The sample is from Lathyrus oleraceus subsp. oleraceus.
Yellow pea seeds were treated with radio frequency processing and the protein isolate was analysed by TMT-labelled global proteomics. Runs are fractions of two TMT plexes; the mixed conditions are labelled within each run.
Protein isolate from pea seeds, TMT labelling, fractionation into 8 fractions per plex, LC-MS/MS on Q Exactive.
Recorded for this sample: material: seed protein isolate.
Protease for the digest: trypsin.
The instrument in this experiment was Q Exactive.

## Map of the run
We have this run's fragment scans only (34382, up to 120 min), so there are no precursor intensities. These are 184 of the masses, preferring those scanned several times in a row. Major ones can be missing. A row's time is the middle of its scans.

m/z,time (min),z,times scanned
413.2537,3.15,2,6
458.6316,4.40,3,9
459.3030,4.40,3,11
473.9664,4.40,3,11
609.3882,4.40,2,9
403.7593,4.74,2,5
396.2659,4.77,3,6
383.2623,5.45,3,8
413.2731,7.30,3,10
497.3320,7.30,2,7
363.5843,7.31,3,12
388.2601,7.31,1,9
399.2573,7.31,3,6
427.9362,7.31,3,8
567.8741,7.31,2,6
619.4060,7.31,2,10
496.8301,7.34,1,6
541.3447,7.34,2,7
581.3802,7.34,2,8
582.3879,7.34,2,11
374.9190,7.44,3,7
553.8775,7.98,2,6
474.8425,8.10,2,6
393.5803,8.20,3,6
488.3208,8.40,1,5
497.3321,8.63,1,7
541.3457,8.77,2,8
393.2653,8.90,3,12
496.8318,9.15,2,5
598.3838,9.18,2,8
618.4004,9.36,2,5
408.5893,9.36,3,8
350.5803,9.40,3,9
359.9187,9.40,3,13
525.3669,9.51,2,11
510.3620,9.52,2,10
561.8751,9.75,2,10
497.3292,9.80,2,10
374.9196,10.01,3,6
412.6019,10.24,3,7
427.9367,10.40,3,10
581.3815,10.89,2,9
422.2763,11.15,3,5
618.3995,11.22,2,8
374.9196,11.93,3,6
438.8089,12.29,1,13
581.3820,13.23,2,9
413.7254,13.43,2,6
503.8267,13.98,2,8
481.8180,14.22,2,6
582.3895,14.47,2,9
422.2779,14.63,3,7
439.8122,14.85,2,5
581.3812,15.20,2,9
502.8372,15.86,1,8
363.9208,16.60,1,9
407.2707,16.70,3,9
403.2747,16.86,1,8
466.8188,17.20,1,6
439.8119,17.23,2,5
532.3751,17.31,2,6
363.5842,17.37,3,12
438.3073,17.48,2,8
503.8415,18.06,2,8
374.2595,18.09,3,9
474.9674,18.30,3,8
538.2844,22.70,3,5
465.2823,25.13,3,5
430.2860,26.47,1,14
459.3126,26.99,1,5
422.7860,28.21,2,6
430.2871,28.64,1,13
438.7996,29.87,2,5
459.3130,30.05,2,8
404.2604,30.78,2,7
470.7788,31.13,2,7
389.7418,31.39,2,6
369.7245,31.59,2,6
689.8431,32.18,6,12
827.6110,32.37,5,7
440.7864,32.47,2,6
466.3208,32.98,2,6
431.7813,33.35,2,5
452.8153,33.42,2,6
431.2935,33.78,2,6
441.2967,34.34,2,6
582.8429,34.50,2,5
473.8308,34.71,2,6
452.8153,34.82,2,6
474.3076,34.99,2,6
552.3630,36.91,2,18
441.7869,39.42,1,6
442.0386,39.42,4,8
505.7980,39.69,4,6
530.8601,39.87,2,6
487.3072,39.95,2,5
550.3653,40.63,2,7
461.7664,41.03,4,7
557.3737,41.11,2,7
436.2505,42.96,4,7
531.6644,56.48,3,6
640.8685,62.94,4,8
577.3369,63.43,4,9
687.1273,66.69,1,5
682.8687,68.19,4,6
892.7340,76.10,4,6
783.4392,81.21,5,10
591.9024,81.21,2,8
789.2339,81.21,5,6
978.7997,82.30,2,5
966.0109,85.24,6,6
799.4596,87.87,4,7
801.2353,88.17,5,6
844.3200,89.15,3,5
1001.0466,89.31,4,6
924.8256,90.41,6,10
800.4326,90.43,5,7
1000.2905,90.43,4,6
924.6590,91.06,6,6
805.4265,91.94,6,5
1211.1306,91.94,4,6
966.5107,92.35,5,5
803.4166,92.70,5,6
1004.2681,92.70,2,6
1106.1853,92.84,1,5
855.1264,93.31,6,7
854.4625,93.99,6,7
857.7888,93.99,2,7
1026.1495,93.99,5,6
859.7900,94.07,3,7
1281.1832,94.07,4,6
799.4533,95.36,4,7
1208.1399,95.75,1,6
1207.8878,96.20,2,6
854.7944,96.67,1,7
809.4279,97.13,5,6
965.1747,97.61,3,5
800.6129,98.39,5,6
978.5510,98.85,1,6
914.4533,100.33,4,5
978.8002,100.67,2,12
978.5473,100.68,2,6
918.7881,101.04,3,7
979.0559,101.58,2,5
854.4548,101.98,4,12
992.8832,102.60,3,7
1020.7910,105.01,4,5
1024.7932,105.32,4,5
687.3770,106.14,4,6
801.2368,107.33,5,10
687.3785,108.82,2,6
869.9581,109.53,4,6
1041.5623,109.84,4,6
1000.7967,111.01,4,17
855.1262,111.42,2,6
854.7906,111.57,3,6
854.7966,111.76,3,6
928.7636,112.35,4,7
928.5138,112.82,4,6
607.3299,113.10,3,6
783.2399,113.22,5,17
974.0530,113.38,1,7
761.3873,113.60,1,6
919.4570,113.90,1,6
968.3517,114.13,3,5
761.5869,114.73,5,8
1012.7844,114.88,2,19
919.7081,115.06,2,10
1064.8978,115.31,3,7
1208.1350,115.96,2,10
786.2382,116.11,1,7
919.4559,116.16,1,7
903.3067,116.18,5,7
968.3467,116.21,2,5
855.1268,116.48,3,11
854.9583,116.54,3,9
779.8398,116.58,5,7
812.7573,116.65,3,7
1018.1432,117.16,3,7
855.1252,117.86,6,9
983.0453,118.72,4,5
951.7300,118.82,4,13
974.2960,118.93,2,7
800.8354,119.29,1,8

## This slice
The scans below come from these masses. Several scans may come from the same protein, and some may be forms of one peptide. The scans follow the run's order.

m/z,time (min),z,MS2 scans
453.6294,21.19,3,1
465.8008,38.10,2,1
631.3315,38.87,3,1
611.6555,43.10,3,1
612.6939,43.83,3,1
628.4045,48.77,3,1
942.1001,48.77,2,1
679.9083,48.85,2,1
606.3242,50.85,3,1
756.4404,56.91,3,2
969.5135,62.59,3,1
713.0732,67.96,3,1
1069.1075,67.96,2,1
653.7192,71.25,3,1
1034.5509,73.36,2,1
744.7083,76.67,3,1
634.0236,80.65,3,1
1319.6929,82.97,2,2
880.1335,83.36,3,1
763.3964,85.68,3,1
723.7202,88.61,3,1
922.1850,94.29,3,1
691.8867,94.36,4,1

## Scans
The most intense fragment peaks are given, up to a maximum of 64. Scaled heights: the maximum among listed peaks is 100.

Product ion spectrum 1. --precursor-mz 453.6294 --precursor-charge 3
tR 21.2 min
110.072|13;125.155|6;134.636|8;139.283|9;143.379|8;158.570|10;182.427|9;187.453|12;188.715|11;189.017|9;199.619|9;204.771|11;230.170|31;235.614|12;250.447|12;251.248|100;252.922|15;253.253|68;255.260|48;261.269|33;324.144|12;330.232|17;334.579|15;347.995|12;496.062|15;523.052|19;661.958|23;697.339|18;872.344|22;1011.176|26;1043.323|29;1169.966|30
Candidate peptides: no confident match

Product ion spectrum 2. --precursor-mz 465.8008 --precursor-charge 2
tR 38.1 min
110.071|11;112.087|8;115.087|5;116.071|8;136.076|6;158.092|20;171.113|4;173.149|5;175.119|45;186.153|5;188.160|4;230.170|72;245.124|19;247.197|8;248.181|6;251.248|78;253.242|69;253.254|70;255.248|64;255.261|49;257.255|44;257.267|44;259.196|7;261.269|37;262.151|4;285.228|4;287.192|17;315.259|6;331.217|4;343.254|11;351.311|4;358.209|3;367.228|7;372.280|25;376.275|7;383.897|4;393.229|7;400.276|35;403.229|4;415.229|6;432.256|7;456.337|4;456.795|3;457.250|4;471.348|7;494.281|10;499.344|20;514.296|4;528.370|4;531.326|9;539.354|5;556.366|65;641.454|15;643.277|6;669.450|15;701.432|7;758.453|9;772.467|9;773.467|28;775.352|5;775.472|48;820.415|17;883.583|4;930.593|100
Candidate peptides:
  (tmt)-GIVGLSR - confident, 99%
Source protein: Peptidase A1 domain-containing protein (KIW84_014942, A0A9D5BPB2)
Identified fragments: 175.119 y1 | 262.151 y2 | 432.256 y4 | 531.326 y5 | 287.192 b1 | 400.276 b2 | 499.344 b3 | 556.366 b4 | 669.450 b5 | 158.092 y1-NH3 | 245.124 y2-NH3 | 358.209 y3-NH3 | 415.229 y4-NH3 | 514.296 y5-NH3 | 259.196 a1 | 372.280 a2 | 471.348 a3 | 528.370 a4 | 641.454 a5 | 456.795 parent-H2O++ | 930.593 parent | 112.087 imm. R-NH3 | 230.170 whole tag

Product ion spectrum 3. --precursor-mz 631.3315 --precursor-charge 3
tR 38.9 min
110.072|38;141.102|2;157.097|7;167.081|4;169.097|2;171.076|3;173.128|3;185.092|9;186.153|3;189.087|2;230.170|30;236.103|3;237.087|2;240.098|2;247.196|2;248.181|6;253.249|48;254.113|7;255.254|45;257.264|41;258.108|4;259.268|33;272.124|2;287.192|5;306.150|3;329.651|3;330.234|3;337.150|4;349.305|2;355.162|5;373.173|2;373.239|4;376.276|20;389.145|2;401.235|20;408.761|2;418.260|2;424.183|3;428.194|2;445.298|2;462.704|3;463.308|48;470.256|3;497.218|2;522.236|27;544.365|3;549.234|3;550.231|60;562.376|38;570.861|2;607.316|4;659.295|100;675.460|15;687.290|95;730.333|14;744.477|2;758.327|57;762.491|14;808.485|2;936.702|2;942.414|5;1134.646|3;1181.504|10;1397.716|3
Candidate peptides:
  [+229.1629]-GNC[+45.9877]HAPSSTSIVSK[+229.1629] - fairly confident, 90%
Source protein: Beta-galactosidase (KIW84_071897, A0A9D4VLY0)
Identified fragments: 376.276 y1 | 463.308 y2 | 562.376 y3 | 675.460 y4 | 762.491 y5 | 1134.646 y9 | 287.192 b1 | 401.235 b2 | 550.231 b3 | 687.290 b4 | 758.327 b5 | 428.194 b6++ | 942.414 b7 | 445.298 y2-H2O | 544.365 y3-H2O | 744.477 y5-H2O | 462.704 b7-H2O++ | 373.239 a2 | 522.236 a3 | 659.295 a4 | 730.333 a5 | 141.102 internal AP-CO | 157.097 internal PS-CO | 167.081 internal PS-H2O | 169.097 internal AP | 171.076 internal ST-H2O | 185.092 internal PS | 189.087 internal ST | 254.113 internal PSS-H2O | 272.124 internal PSS | 373.173 internal PSST | 110.072 imm. H | 230.170 whole tag

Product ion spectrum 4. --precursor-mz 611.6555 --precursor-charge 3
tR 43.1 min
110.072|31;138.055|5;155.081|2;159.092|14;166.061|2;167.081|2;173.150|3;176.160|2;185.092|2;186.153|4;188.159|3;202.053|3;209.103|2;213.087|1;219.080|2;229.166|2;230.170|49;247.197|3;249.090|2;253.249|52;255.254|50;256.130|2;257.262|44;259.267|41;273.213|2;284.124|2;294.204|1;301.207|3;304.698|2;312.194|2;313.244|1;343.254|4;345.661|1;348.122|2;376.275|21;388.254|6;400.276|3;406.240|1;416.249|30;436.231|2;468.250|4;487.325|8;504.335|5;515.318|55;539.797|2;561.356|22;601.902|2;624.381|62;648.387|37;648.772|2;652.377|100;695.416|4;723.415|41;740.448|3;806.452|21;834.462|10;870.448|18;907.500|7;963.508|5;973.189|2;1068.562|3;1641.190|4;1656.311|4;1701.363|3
Candidate peptides:
  (tmt)-WVHAM(ox)EWSGQK(tmt) - confident, 99%
Source protein: Carboxypeptidase (KIW84_064906, A0A9D4WDI8)
Identified fragments: 376.275 y1 | 504.335 y2 | 561.356 y3 | 648.387 y4 | 834.462 y5 | 963.508 y6 | 416.249 b1 | 515.318 b2 | 652.377 b3 | 723.415 b4 | 870.448 b5 | 806.452 b5-CH4SO | 388.254 a1 | 487.325 a2 | 624.381 a3 | 695.416 a4 | 209.103 internal HA | 219.080 internal AM(ox) | 348.122 internal AM(ox)E | 110.072 imm. H | 159.092 imm. W | 230.170 whole tag

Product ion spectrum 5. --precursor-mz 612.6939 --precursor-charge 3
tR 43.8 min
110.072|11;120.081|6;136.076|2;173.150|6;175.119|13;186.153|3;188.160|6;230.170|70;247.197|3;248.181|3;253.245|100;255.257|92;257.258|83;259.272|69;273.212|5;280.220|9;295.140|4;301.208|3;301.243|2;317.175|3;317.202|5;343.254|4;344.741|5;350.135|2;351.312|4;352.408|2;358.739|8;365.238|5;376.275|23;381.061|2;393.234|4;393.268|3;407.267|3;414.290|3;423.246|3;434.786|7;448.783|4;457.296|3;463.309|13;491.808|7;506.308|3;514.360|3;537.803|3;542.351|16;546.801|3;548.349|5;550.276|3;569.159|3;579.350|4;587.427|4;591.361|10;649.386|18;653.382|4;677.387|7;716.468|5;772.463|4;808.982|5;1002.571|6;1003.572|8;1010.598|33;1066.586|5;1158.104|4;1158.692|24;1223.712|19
Candidate peptides:
  (tmt)-K(tmt)EPM(ox)NIWSK(tmt) - fairly confident, 90%
Source protein: Beta-galactosidase (KIW84_071897, A0A9D4VLY0)
Identified fragments: 376.275 y1 | 463.309 y2 | 649.386 y3 | 587.427 b1 | 716.468 b2 | 358.739 b2++ | 407.267 b3++ | 537.803 b5++ | 1010.598 b5-CH4SO | 591.361 parent-CH4SO+++ | 230.170 whole tag

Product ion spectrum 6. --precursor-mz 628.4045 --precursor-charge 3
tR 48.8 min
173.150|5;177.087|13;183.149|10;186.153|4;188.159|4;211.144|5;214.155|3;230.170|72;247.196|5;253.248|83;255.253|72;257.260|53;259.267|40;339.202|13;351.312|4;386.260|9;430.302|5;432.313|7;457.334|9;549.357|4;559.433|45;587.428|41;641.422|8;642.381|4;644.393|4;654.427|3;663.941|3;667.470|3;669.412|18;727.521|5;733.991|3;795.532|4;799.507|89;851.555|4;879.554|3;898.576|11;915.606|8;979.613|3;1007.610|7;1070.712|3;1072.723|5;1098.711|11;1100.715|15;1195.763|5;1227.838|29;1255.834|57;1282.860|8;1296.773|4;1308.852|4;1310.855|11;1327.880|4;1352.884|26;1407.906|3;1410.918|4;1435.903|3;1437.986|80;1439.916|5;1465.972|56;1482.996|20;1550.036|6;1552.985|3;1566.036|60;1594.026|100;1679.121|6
Candidate peptides:
  (tmt)-K(tmt)PDVK(tmt)PIQITG - confident, 99%
Source protein: SHSP domain-containing protein (KIW84_021204, A0A9D5B531)
Identified fragments: 177.087 y2 | 1296.773 y10 | 587.428 b1 | 799.507 b3 | 898.576 b4 | 1255.834 b5 | 1352.884 b6 | 1465.972 b7 | 1594.026 b8 | 559.433 a1 | 1227.838 a5 | 1566.036 a8 | 339.202 internal PIQ | 667.470 internal VK(tmt)PI | 669.412 internal PDVK(tmt) | 879.554 internal PDVK(tmt)PI | 230.170 whole tag

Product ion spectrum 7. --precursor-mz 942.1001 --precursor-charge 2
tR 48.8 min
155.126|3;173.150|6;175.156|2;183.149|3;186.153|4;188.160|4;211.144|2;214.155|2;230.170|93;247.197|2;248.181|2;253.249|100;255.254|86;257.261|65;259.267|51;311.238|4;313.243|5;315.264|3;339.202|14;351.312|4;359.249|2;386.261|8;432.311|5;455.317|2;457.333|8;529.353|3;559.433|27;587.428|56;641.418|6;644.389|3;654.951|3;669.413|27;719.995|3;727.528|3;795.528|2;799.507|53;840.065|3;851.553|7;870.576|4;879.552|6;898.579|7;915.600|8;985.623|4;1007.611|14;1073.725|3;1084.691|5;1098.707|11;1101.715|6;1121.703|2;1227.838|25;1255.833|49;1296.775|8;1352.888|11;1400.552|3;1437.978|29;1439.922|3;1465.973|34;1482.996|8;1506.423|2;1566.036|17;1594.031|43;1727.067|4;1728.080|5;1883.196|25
Same neutral mass as scan 6, in a different charge state and at about the same time. The peaks in common include scan 6's b1, b3, b4, b5, b6, b7, b8 and y10.
Candidate peptides:
  (tmt)-K(tmt)PDVK(tmt)PIQITG - confident, 99%
Source protein: SHSP domain-containing protein (KIW84_021204, A0A9D5B531)
Identified fragments: 985.623 y7 | 1084.691 y8 | 1296.775 y10 | 587.428 b1 | 799.507 b3 | 898.579 b4 | 1255.833 b5 | 1352.888 b6 | 1465.973 b7 | 1594.031 b8 | 559.433 a1 | 870.576 a4 | 1227.838 a5 | 1437.978 a7 | 1566.036 a8 | 1883.196 parent | 339.202 internal PIQ | 669.413 internal PDVK(tmt) | 879.552 internal PDVK(tmt)PI | 230.170 whole tag

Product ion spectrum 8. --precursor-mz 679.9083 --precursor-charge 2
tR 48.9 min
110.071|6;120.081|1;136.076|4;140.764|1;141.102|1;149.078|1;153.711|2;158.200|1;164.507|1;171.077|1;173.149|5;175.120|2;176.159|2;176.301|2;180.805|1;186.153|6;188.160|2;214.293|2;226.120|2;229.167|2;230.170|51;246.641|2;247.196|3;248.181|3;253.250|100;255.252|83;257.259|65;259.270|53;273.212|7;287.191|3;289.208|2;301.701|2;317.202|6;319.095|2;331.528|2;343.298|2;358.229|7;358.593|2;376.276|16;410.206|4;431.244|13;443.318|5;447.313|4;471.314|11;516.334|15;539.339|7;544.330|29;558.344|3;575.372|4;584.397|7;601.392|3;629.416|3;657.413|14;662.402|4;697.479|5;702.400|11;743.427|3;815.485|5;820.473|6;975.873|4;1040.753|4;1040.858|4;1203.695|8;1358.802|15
Candidate peptides:
  (tmt)-SGGLIYYK(tmt) - confident, 99%
Source protein: Trafficking protein particle complex subunit (KIW84_021634, A0A9D4YAY4)
Identified fragments: 376.276 y1 | 539.339 y2 | 702.400 y3 | 815.485 y4 | 317.202 b1 | 431.244 b3 | 544.330 b4 | 657.413 b5 | 820.473 b6 | 289.208 a1 | 516.334 a4 | 629.416 a5 | 1358.802 parent | 136.076 imm. Y | 230.170 whole tag
Probably co-isolated: (tmt)-AGIIISQAK(tmt), 2+, precursor 679.94. Ions: 358.229 b2 | 447.313 y2 | 471.314 b3 | 575.372 y3 | 584.397 b4 | 662.402 y4 | 697.479 b5

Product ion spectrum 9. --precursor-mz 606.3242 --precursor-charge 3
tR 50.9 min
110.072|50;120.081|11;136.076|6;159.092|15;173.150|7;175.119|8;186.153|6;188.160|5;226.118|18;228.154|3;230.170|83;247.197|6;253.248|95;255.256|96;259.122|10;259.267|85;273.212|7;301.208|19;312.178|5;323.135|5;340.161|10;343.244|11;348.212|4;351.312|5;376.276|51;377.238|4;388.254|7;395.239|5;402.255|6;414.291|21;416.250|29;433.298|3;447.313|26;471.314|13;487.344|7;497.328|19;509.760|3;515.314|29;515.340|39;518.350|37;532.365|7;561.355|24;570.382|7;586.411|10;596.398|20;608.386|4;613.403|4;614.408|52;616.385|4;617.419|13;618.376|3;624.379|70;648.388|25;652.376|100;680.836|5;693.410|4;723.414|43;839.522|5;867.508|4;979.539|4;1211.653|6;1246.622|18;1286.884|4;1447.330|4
Relative to scan 4, this peptide measures about 15.99 Da lighter. The peaks in common include scan 4's b1, b2, b3, b4, y1, y3 and y4.
Candidate peptides:
  (tmt)-WVHAMEWSGQK(tmt) - confident, 99%
Source protein: Carboxypeptidase (KIW84_064906, A0A9D4WDI8)
Identified fragments: 376.276 y1 | 561.355 y3 | 648.388 y4 | 416.250 b1 | 515.314 b2 | 652.376 b3 | 723.414 b4 | 388.254 a1 | 624.379 a3 | 110.072 imm. H | 159.092 imm. W | 230.170 whole tag

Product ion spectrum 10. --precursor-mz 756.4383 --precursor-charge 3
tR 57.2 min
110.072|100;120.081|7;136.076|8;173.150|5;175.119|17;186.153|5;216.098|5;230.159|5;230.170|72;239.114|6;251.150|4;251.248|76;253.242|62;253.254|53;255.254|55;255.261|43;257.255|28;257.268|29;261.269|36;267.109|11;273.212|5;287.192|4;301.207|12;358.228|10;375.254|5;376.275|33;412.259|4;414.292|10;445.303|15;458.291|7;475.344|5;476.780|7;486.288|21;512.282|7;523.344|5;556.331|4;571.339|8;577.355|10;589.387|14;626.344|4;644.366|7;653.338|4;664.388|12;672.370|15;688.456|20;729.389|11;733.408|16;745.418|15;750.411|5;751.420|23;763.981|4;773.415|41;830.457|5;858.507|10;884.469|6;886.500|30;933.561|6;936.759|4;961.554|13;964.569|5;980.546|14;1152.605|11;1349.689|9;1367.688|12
Candidate peptides:
  (tmt)-GAQWTIHETNLVVNVK(tmt) - confident, 99%
Source protein: Peptidase A1 domain-containing protein (KIW84_014942, A0A9D5BPB2)
Identified fragments: 376.275 y1 | 475.344 y2 | 589.387 y3 | 688.456 y4 | 287.192 b1 | 358.228 b2 | 486.288 b3 | 672.370 b4 | 773.415 b5 | 886.500 b6 | 512.282 b7++ | 1152.605 b8 | 1367.688 b10 | 1349.689 b10-H2O | 458.291 a3 | 745.418 a5 | 858.507 a6 | 412.259 internal VVNV | 110.072 imm. H | 230.170 whole tag

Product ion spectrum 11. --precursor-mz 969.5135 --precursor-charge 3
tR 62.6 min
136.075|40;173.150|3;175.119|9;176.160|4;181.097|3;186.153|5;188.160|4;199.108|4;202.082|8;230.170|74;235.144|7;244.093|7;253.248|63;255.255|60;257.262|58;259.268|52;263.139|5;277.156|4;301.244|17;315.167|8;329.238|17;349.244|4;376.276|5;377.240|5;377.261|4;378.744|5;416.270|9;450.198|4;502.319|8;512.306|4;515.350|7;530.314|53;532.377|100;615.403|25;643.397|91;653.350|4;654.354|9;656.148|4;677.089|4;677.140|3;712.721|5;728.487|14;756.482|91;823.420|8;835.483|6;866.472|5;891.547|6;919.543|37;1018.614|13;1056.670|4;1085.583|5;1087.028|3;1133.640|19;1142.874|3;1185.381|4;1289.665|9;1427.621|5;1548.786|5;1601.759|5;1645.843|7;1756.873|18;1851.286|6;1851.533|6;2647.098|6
Candidate peptides:
  (tmt)-VSNLLYVDQPTGTGFSYSTDK(tmt)R - confident, 99%
Source protein: Carboxypeptidase (KIW84_064906, A0A9D4WDI8)
Identified fragments: 175.119 y1 | 532.377 y2 | 835.483 y5 | 1085.583 y7 | 1289.665 y9 | 1548.786 y12 | 1645.843 y13 | 823.420 y13++ | 329.238 b1 | 416.270 b2 | 530.314 b3 | 643.397 b4 | 756.482 b5 | 919.543 b6 | 1018.614 b7 | 1133.640 b8 | 515.350 y2-NH3 | 1756.873 y14-NH3 | 512.306 b3-H2O | 301.244 a1 | 502.319 a3 | 615.403 a4 | 728.487 a5 | 891.547 a6 | 181.097 internal PT-H2O | 199.108 internal PT | 202.082 internal SN | 235.144 internal YV-CO | 244.093 internal DQ | 263.139 internal YV | 277.156 internal LY | 315.167 internal SNL | 136.075 imm. Y | 230.170 whole tag

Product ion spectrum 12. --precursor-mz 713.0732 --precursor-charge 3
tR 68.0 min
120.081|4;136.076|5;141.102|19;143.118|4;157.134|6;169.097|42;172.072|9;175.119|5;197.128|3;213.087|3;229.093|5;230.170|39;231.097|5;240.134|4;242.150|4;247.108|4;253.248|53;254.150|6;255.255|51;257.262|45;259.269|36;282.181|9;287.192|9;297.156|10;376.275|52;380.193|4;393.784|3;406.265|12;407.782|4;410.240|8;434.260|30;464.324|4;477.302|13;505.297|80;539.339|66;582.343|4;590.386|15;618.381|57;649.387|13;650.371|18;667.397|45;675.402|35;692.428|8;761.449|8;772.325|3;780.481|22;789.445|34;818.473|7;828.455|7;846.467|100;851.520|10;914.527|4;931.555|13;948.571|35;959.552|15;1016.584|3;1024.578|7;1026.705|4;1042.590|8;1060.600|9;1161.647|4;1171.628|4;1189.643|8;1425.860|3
Candidate peptides:
  (tmt)-GFAIGNGLTEPAIQYK(tmt) - confident, 99%
Source protein: Carboxypeptidase (KIW84_064906, A0A9D4WDI8)
Identified fragments: 376.275 y1 | 539.339 y2 | 667.397 y3 | 780.481 y4 | 851.520 y5 | 948.571 y6 | 287.192 b1 | 434.260 b2 | 505.297 b3 | 618.381 b4 | 675.402 b5 | 789.445 b6 | 846.467 b7 | 959.552 b8 | 1060.600 b9 | 1189.643 b10 | 649.387 y3-H2O | 650.371 y3-NH3 | 828.455 b7-H2O | 1042.590 b9-H2O | 1171.628 b10-H2O | 406.265 a2 | 477.302 a3 | 590.386 a4 | 761.449 a6 | 818.473 a7 | 931.555 a8 | 1161.647 a10 | 141.102 internal PA-CO | 169.097 internal PA | 172.072 internal GN | 213.087 internal TE-H2O | 229.093 internal GNG | 231.097 internal TE | 242.150 internal IQ | 282.181 internal PAI | 410.240 internal PAIQ | 120.081 imm. F | 136.076 imm. Y | 230.170 whole tag

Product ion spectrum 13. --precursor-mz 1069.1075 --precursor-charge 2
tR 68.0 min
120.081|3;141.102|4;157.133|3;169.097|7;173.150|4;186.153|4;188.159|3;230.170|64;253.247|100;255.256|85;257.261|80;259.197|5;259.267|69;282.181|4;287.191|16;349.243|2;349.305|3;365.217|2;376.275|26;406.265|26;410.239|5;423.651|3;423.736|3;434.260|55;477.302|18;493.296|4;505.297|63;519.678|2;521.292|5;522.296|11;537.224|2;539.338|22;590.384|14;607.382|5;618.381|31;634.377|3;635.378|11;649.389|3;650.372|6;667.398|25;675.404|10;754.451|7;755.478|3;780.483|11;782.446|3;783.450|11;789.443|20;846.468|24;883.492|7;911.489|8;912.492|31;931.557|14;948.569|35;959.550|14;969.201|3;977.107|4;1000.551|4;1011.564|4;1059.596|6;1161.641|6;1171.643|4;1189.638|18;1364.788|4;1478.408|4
Same neutral mass as scan 12, in a different charge state and at about the same time. Recurring here: scan 12's b7, b8, b10, y1, y2, y3, y4 and y6.
Candidate peptides:
  (tmt)-GFAIGNGLTEPAIQYK(tmt) - confident, 99%
Source protein: Carboxypeptidase (KIW84_064906, A0A9D4WDI8)
Identified fragments: 376.275 y1 | 539.338 y2 | 667.398 y3 | 780.483 y4 | 948.569 y6 | 287.191 b1 | 434.260 b2 | 505.297 b3 | 618.381 b4 | 675.404 b5 | 789.443 b6 | 846.468 b7 | 959.550 b8 | 1189.638 b10 | 649.389 y3-H2O | 650.372 y3-NH3 | 1059.596 y7-H2O | 1161.641 y8-NH3 | 259.197 a1 | 406.265 a2 | 477.302 a3 | 590.384 a4 | 931.557 a8 | 141.102 internal PA-CO | 169.097 internal PA | 282.181 internal PAI | 410.239 internal PAIQ | 120.081 imm. F | 230.170 whole tag

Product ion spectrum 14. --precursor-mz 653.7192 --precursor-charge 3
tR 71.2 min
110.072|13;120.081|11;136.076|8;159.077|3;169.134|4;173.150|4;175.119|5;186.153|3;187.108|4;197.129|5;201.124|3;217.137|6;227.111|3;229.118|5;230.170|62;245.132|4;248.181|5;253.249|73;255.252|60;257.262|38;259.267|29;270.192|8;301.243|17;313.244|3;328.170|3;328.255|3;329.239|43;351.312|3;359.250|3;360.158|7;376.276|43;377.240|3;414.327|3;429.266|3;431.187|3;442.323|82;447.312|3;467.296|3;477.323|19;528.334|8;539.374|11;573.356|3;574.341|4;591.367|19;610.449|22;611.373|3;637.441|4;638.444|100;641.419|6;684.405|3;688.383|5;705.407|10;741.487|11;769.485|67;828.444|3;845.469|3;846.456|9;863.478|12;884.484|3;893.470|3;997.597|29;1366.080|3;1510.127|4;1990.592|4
Candidate peptides:
  (tmt)-VLPVMIDVGTNNTK(tmt) - confident, 99%
Source protein: Malic enzyme (KIW84_046242, A0A9D4XKS9)
Identified fragments: 376.276 y1 | 477.323 y2 | 591.367 y3 | 705.407 y4 | 863.478 y6 | 329.239 b1 | 442.323 b2 | 539.374 b3 | 638.444 b4 | 769.485 b5 | 997.597 b7 | 359.250 y1-NH3 | 573.356 y3-H2O | 574.341 y3-NH3 | 688.383 y4-NH3 | 845.469 y6-H2O | 846.456 y6-NH3 | 301.243 a1 | 414.327 a2 | 610.449 a4 | 741.487 a5 | 159.077 internal GT | 169.134 internal PV-CO | 197.129 internal PV | 201.124 internal ID-CO | 217.137 internal MI-CO | 229.118 internal ID | 245.132 internal MI | 328.170 internal PVM | 360.158 internal MID | 431.187 internal TNNT | 230.170 whole tag

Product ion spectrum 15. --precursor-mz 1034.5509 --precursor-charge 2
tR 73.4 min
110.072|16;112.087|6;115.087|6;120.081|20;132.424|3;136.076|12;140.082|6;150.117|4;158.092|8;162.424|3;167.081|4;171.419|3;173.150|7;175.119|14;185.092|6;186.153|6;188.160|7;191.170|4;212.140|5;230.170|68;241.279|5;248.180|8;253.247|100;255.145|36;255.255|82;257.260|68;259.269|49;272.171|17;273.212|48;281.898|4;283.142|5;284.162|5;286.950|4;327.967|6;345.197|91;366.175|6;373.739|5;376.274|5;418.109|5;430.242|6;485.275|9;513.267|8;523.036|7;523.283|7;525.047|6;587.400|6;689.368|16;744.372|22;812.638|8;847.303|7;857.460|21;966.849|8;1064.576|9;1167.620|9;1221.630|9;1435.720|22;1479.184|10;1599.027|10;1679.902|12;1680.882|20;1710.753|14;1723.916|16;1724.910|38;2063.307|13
Candidate peptides:
  (tmt)-DPSTNLFYTSLGIGTPR - fairly confident, 85%
Source protein: Peptidase A1 domain-containing protein (KIW84_014942, A0A9D5BPB2)
Identified fragments: 175.119 y1 | 272.171 y2 | 430.242 y4 | 1064.576 y10 | 1723.916 y16 | 345.197 b1 | 744.372 b5 | 857.460 b6 | 158.092 y1-NH3 | 255.145 y2-NH3 | 513.267 internal PSTNL | 112.087 imm. R-NH3 | 120.081 imm. F | 136.076 imm. Y | 230.170 whole tag

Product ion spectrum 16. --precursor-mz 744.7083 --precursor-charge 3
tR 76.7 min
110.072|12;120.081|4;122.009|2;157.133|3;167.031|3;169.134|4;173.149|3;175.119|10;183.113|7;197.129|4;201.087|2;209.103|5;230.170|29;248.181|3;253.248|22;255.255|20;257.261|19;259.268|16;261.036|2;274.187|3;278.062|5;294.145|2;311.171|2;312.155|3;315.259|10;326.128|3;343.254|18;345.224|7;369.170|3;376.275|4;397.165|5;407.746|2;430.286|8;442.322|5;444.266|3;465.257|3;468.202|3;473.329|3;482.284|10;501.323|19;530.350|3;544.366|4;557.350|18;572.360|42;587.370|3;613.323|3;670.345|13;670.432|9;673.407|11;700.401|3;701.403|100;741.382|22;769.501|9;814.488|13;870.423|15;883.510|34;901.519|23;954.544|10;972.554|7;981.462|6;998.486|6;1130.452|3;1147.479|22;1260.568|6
Candidate peptides:
  [+229.1629]-ISAAEISAIC[+45.9877]QEAGMHAVR - fairly confident, 90%
Source protein: 26S proteasome regulatory subunit 6B homolog (KIW84_054213, A0A9D4WV34)
Identified fragments: 175.119 y1 | 274.187 y2 | 345.224 y3 | 482.284 y4 | 613.323 y5 | 670.345 y6 | 741.382 y7 | 870.423 y8 | 998.486 y9 | 1147.479 y10 | 1260.568 y11 | 343.254 b1 | 430.286 b2 | 501.323 b3 | 572.360 b4 | 701.403 b5 | 814.488 b6 | 901.519 b7 | 972.554 b8 | 465.257 y4-NH3 | 981.462 y9-NH3 | 1130.452 y10-NH3 | 883.510 b7-H2O | 954.544 b8-H2O | 315.259 a1 | 473.329 a3 | 544.366 a4 | 673.407 a5 | 201.087 internal AE | 209.103 internal HA | 278.062 internal C[+45.9877]Q | 326.128 internal GMH | 397.165 internal AGMH | 110.072 imm. H | 230.170 whole tag

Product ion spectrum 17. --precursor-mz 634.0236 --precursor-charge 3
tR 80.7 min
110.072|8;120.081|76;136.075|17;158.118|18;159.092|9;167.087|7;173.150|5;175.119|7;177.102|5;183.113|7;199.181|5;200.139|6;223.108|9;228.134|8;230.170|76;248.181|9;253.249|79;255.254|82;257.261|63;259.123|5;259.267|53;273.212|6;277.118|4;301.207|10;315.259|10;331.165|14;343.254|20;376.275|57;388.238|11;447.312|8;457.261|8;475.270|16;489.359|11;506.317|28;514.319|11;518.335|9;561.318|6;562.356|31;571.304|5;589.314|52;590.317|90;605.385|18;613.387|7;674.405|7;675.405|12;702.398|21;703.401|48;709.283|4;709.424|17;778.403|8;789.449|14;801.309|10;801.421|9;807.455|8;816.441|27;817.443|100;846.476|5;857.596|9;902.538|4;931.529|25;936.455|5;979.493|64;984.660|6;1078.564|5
Candidate peptides:
  (tmt)-IYVSDGDVLFWK(tmt) - confident, 98%
Source protein: Beta-galactosidase (KIW84_071897, A0A9D4VLY0)
Identified fragments: 376.275 y1 | 562.356 y2 | 709.424 y3 | 343.254 b1 | 506.317 b2 | 605.385 b3 | 979.493 b7 | 1078.564 b8 | 674.405 b4-H2O | 315.259 a1 | 120.081 imm. F | 136.075 imm. Y | 159.092 imm. W | 230.170 whole tag

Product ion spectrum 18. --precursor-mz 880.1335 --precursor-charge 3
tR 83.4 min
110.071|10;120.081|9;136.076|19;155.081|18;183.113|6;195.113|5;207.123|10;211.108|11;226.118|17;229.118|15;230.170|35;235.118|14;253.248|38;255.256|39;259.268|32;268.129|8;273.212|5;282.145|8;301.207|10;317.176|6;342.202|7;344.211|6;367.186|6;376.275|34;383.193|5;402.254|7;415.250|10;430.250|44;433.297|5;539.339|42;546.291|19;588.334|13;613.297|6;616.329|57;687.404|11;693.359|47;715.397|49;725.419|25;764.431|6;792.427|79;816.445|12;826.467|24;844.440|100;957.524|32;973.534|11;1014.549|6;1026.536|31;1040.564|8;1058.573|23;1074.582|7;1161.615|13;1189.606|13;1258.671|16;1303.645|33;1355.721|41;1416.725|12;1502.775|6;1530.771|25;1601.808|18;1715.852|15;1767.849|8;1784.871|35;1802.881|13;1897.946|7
Candidate peptides:
  (tmt)-AEWVELTPGAPPSTFTWYK(tmt) - confident, 99%
Source protein: Beta-galactosidase (KIW84_071897, A0A9D4VLY0)
Identified fragments: 376.275 y1 | 539.339 y2 | 725.419 y3 | 826.467 y4 | 973.534 y5 | 1074.582 y6 | 1161.615 y7 | 1258.671 y8 | 1355.721 y9 | 301.207 b1 | 430.250 b2 | 616.329 b3 | 715.397 b4 | 844.440 b5 | 957.524 b6 | 1058.573 b7 | 1040.564 b7-H2O | 273.212 a1 | 402.254 a2 | 588.334 a3 | 687.404 a4 | 816.445 a5 | 155.081 internal PG | 195.113 internal PP | 211.108 internal VE-H2O | 226.118 internal PGA | 229.118 internal VE | 282.145 internal PPS | 342.202 internal VEL | 383.193 internal PPST | 120.081 imm. F | 136.076 imm. Y | 230.170 whole tag

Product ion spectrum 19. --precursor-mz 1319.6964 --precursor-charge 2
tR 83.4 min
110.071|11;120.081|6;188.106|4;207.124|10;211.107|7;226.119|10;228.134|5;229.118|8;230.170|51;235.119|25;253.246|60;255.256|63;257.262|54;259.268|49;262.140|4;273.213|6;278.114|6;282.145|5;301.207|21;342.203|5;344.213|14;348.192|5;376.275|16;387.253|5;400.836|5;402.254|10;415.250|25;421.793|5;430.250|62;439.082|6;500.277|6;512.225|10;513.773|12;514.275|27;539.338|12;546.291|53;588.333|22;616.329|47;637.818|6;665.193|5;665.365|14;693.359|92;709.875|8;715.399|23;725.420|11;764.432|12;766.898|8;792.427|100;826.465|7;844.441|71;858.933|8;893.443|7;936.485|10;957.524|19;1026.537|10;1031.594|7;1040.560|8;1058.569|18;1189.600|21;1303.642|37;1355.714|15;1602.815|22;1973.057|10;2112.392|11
The same neutral mass as scan 18, in a different charge state and at about the same time. Recurring here: that scan's b5, b6, b7, y1, y2, y3, y4 and y9.
Candidate peptides:
  (tmt)-AEWVELTPGAPPSTFTWYK(tmt) - confident, 99%
Source protein: Beta-galactosidase (KIW84_071897, A0A9D4VLY0)
Identified fragments: 376.275 y1 | 539.338 y2 | 725.420 y3 | 826.465 y4 | 1355.714 y9 | 301.207 b1 | 430.250 b2 | 616.329 b3 | 715.399 b4 | 844.441 b5 | 957.524 b6 | 1058.569 b7 | 1040.560 b7-H2O | 273.213 a1 | 402.254 a2 | 588.333 a3 | 226.119 internal PGA | 282.145 internal PPS | 342.203 internal VEL | 120.081 imm. F | 230.170 whole tag

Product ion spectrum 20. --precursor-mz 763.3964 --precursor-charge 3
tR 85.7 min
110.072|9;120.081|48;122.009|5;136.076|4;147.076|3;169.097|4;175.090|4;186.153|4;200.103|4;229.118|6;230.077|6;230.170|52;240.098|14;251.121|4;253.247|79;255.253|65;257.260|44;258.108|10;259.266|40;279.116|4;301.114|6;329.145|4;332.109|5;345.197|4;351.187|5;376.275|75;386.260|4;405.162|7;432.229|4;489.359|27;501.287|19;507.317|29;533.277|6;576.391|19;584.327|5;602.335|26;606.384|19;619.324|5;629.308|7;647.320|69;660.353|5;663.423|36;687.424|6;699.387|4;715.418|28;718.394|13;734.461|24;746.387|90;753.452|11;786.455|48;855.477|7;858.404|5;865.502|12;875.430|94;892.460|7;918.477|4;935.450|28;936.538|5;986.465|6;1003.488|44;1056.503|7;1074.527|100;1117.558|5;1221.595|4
Candidate peptides:
  (tmt)-DSTNVEQAFMAMASSIK(tmt) - confident, 99%
Source protein: Ras- protein RABD2a (KIW84_033282, A0A9D4XW79)
Identified fragments: 376.275 y1 | 489.359 y2 | 576.391 y3 | 663.423 y4 | 734.461 y5 | 865.502 y6 | 936.538 y7 | 345.197 b1 | 432.229 b2 | 533.277 b3 | 647.320 b4 | 746.387 b5 | 875.430 b6 | 1003.488 b7 | 1074.527 b8 | 1221.595 b9 | 629.308 b4-H2O | 858.404 b6-NH3 | 986.465 b7-NH3 | 619.324 a4 | 718.394 a5 | 200.103 internal QA | 229.118 internal VE | 240.098 internal EQ-H2O | 251.121 internal FM-CO | 258.108 internal EQ | 279.116 internal FM | 329.145 internal EQA | 405.162 internal MAMA | 120.081 imm. F | 230.170 whole tag

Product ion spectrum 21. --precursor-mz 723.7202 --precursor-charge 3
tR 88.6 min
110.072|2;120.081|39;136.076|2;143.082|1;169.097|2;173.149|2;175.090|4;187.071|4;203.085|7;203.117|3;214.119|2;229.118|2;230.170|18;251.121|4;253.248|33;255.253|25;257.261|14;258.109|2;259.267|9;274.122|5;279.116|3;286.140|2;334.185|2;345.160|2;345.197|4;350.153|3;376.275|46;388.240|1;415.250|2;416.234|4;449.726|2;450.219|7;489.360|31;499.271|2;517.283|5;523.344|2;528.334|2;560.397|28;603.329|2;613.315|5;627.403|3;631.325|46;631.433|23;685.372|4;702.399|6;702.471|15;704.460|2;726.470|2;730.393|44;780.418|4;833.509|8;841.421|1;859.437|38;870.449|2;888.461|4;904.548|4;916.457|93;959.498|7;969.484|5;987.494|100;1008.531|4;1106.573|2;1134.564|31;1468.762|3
Candidate peptides:
  (tmt)-DATNVEGAFMAMAAAIK(tmt) - confident, 99%
Source protein: a variant or close relative of Ras- protein RABD2a (KIW84_033282, A0A9D4XW79)
Identified fragments: 376.275 y1 | 489.360 y2 | 560.397 y3 | 631.433 y4 | 702.471 y5 | 833.509 y6 | 904.548 y7 | 345.197 b1 | 416.234 b2 | 517.283 b3 | 631.325 b4 | 730.393 b5 | 859.437 b6 | 916.457 b7 | 987.494 b8 | 1134.564 b9 | 499.271 b3-H2O | 613.315 b4-H2O | 841.421 b6-H2O | 969.484 b8-H2O | 388.240 a2 | 603.329 a4 | 702.399 a5 | 888.461 a7 | 959.498 a8 | 1106.573 a9 | 143.082 internal AA | 175.090 internal MA-CO | 187.071 internal EG | 203.085 internal MA | 214.119 internal NV | 229.118 internal VE | 251.121 internal FM-CO | 258.109 internal EGA | 274.122 internal AMA | 279.116 internal FM | 286.140 internal VEG | 345.160 internal AMAA | 350.153 internal AFM | 120.081 imm. F | 230.170 whole tag

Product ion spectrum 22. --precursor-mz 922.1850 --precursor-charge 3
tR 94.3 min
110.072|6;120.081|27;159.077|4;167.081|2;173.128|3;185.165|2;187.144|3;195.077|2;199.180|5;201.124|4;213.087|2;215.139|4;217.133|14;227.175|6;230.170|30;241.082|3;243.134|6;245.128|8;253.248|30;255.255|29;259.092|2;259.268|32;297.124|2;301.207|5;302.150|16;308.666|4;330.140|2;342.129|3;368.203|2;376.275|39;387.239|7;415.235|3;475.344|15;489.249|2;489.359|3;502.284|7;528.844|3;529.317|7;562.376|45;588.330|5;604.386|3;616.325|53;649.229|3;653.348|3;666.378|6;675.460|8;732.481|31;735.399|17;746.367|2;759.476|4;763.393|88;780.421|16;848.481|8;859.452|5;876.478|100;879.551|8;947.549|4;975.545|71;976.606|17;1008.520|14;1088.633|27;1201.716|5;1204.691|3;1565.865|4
Candidate peptides:
  (tmt)-ASNNFLVILEETGGNPFGISVK(tmt) - confident, 99%
Source protein: Beta-galactosidase (KIW84_071897, A0A9D4VLY0)
Identified fragments: 376.275 y1 | 475.344 y2 | 562.376 y3 | 675.460 y4 | 732.481 y5 | 879.551 y6 | 976.606 y7 | 1204.691 y10 | 301.207 b1 | 502.284 b3 | 616.325 b4 | 763.393 b5 | 876.478 b6 | 975.545 b7 | 1088.633 b8 | 1201.716 b9 | 746.367 b5-NH3 | 859.452 b6-NH3 | 588.330 a4 | 735.399 a5 | 848.481 a6 | 947.549 a7 | 159.077 internal TG | 173.128 internal IS-CO | 199.180 internal IL-CO | 201.124 internal IS | 215.139 internal LE-CO | 217.133 internal PF-CO | 227.175 internal IL | 241.082 internal EE-H2O | 243.134 internal LE | 245.128 internal PF | 259.092 internal EE | 302.150 internal PFG | 330.140 internal TGGN | 415.235 internal PFGI | 489.249 internal NNFL | 120.081 imm. F | 230.170 whole tag

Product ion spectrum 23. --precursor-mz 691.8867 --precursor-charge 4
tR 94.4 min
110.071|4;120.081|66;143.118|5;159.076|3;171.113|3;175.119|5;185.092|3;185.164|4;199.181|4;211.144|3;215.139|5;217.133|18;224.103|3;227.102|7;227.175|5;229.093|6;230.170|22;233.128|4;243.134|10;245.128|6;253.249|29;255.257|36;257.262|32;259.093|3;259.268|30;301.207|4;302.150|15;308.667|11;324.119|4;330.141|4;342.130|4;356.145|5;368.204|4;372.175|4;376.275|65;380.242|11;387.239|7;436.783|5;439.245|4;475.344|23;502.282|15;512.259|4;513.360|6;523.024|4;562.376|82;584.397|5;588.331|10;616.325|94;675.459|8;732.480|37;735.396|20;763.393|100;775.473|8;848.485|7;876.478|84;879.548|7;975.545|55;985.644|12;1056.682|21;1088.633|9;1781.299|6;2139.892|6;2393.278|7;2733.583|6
The same neutral mass as scan 22, in a different charge state and at about the same time. The peaks in common include scan 22's b7, b8, y1, y2, y3, y4, y5 and y6.
Candidate peptides:
  (tmt)-ASNNFLVILEETGGNPFGISVK(tmt) - confident, 99%
Source protein: Beta-galactosidase (KIW84_071897, A0A9D4VLY0)
Identified fragments: 376.275 y1 | 475.344 y2 | 562.376 y3 | 675.459 y4 | 732.480 y5 | 879.548 y6 | 301.207 b1 | 502.282 b3 | 616.325 b4 | 763.393 b5 | 876.478 b6 | 975.545 b7 | 1088.633 b8 | 588.331 a4 | 735.396 a5 | 848.485 a6 | 143.118 internal GI-CO | 159.076 internal TG | 171.113 internal GI | 199.181 internal IL-CO | 215.139 internal LE-CO | 217.133 internal PF-CO | 227.175 internal IL | 229.093 internal NN | 243.134 internal LE | 245.128 internal PF | 259.093 internal EE | 302.150 internal PFG | 330.141 internal TGGN | 372.175 internal LEE | 120.081 imm. F | 230.170 whole tag

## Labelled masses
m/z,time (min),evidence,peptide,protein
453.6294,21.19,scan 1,not assigned,-
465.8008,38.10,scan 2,(tmt)-GIVGLSR,Peptidase A1 domain-containing protein (A0A9D5BPB2)
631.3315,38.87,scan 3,[+229.1629]-GNC[+45.9877]HAPSSTSIVSK[+229.1629],Beta-galactosidase (A0A9D4VLY0)
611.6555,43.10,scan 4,(tmt)-WVHAM(ox)EWSGQK(tmt),Carboxypeptidase (A0A9D4WDI8)
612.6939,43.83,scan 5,(tmt)-K(tmt)EPM(ox)NIWSK(tmt),Beta-galactosidase (A0A9D4VLY0)
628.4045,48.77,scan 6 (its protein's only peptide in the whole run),(tmt)-K(tmt)PDVK(tmt)PIQITG,SHSP domain-containing protein (A0A9D5B531) (rests on one peptide)
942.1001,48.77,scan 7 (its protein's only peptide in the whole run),(tmt)-K(tmt)PDVK(tmt)PIQITG,SHSP domain-containing protein (A0A9D5B531) (rests on one peptide)
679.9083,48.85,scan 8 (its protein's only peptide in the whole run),(tmt)-SGGLIYYK(tmt),Trafficking protein particle complex subunit (A0A9D4YAY4) (rests on one peptide)
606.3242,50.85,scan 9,(tmt)-WVHAMEWSGQK(tmt),Carboxypeptidase (A0A9D4WDI8)
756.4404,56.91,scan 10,(tmt)-GAQWTIHETNLVVNVK(tmt),Peptidase A1 domain-containing protein (A0A9D5BPB2)
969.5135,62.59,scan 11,(tmt)-VSNLLYVDQPTGTGFSYSTDK(tmt)R,Carboxypeptidase (A0A9D4WDI8)
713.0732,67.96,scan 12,(tmt)-GFAIGNGLTEPAIQYK(tmt),Carboxypeptidase (A0A9D4WDI8)
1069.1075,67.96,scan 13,(tmt)-GFAIGNGLTEPAIQYK(tmt),Carboxypeptidase (A0A9D4WDI8)
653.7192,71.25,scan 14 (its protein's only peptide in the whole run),(tmt)-VLPVMIDVGTNNTK(tmt),Malic enzyme (A0A9D4XKS9) (rests on one peptide)
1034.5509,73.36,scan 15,(tmt)-DPSTNLFYTSLGIGTPR,Peptidase A1 domain-containing protein (A0A9D5BPB2)
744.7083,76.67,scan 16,[+229.1629]-ISAAEISAIC[+45.9877]QEAGMHAVR,26S proteasome regulatory subunit 6B homolog (A0A9D4WV34)
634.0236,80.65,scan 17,(tmt)-IYVSDGDVLFWK(tmt),Beta-galactosidase (A0A9D4VLY0)
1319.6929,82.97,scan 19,(tmt)-AEWVELTPGAPPSTFTWYK(tmt),Beta-galactosidase (A0A9D4VLY0)
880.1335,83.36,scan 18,(tmt)-AEWVELTPGAPPSTFTWYK(tmt),Beta-galactosidase (A0A9D4VLY0)
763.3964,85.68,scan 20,(tmt)-DSTNVEQAFMAMASSIK(tmt),Ras- protein RABD2a (A0A9D4XW79)
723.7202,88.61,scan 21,(tmt)-DATNVEGAFMAMAAAIK(tmt),a variant or close relative of Ras- protein RABD2a (A0A9D4XW79)
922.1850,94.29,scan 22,(tmt)-ASNNFLVILEETGGNPFGISVK(tmt),Beta-galactosidase (A0A9D4VLY0)
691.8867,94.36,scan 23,(tmt)-ASNNFLVILEETGGNPFGISVK(tmt),Beta-galactosidase (A0A9D4VLY0)

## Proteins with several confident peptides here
- Scans 2, 10 and 15: 3 peptides of Peptidase A1 domain-containing protein (KIW84_014942, A0A9D5BPB2). These scans cover residues 40-56, 175-181 and 346-361 of its 420 residues.
- Scans 3, 5, 17, 18, 19, 22 and 23: 5 peptides of Beta-galactosidase (KIW84_071897, A0A9D4VLY0). These scans cover residues 482-490, 518-529, 643-661, 741-762 and 834-847 of its 893 residues.
- Scans 4, 9, 11, 12 and 13: 3 peptides of Carboxypeptidase (KIW84_064906, A0A9D4WDI8). These scans cover residues 161-182, 249-264 and 420-430 of its 502 residues.
- Scans 20 and 21: 2 peptides of Ras- protein RABD2a (KIW84_033282, A0A9D4XW79) or of its close relatives.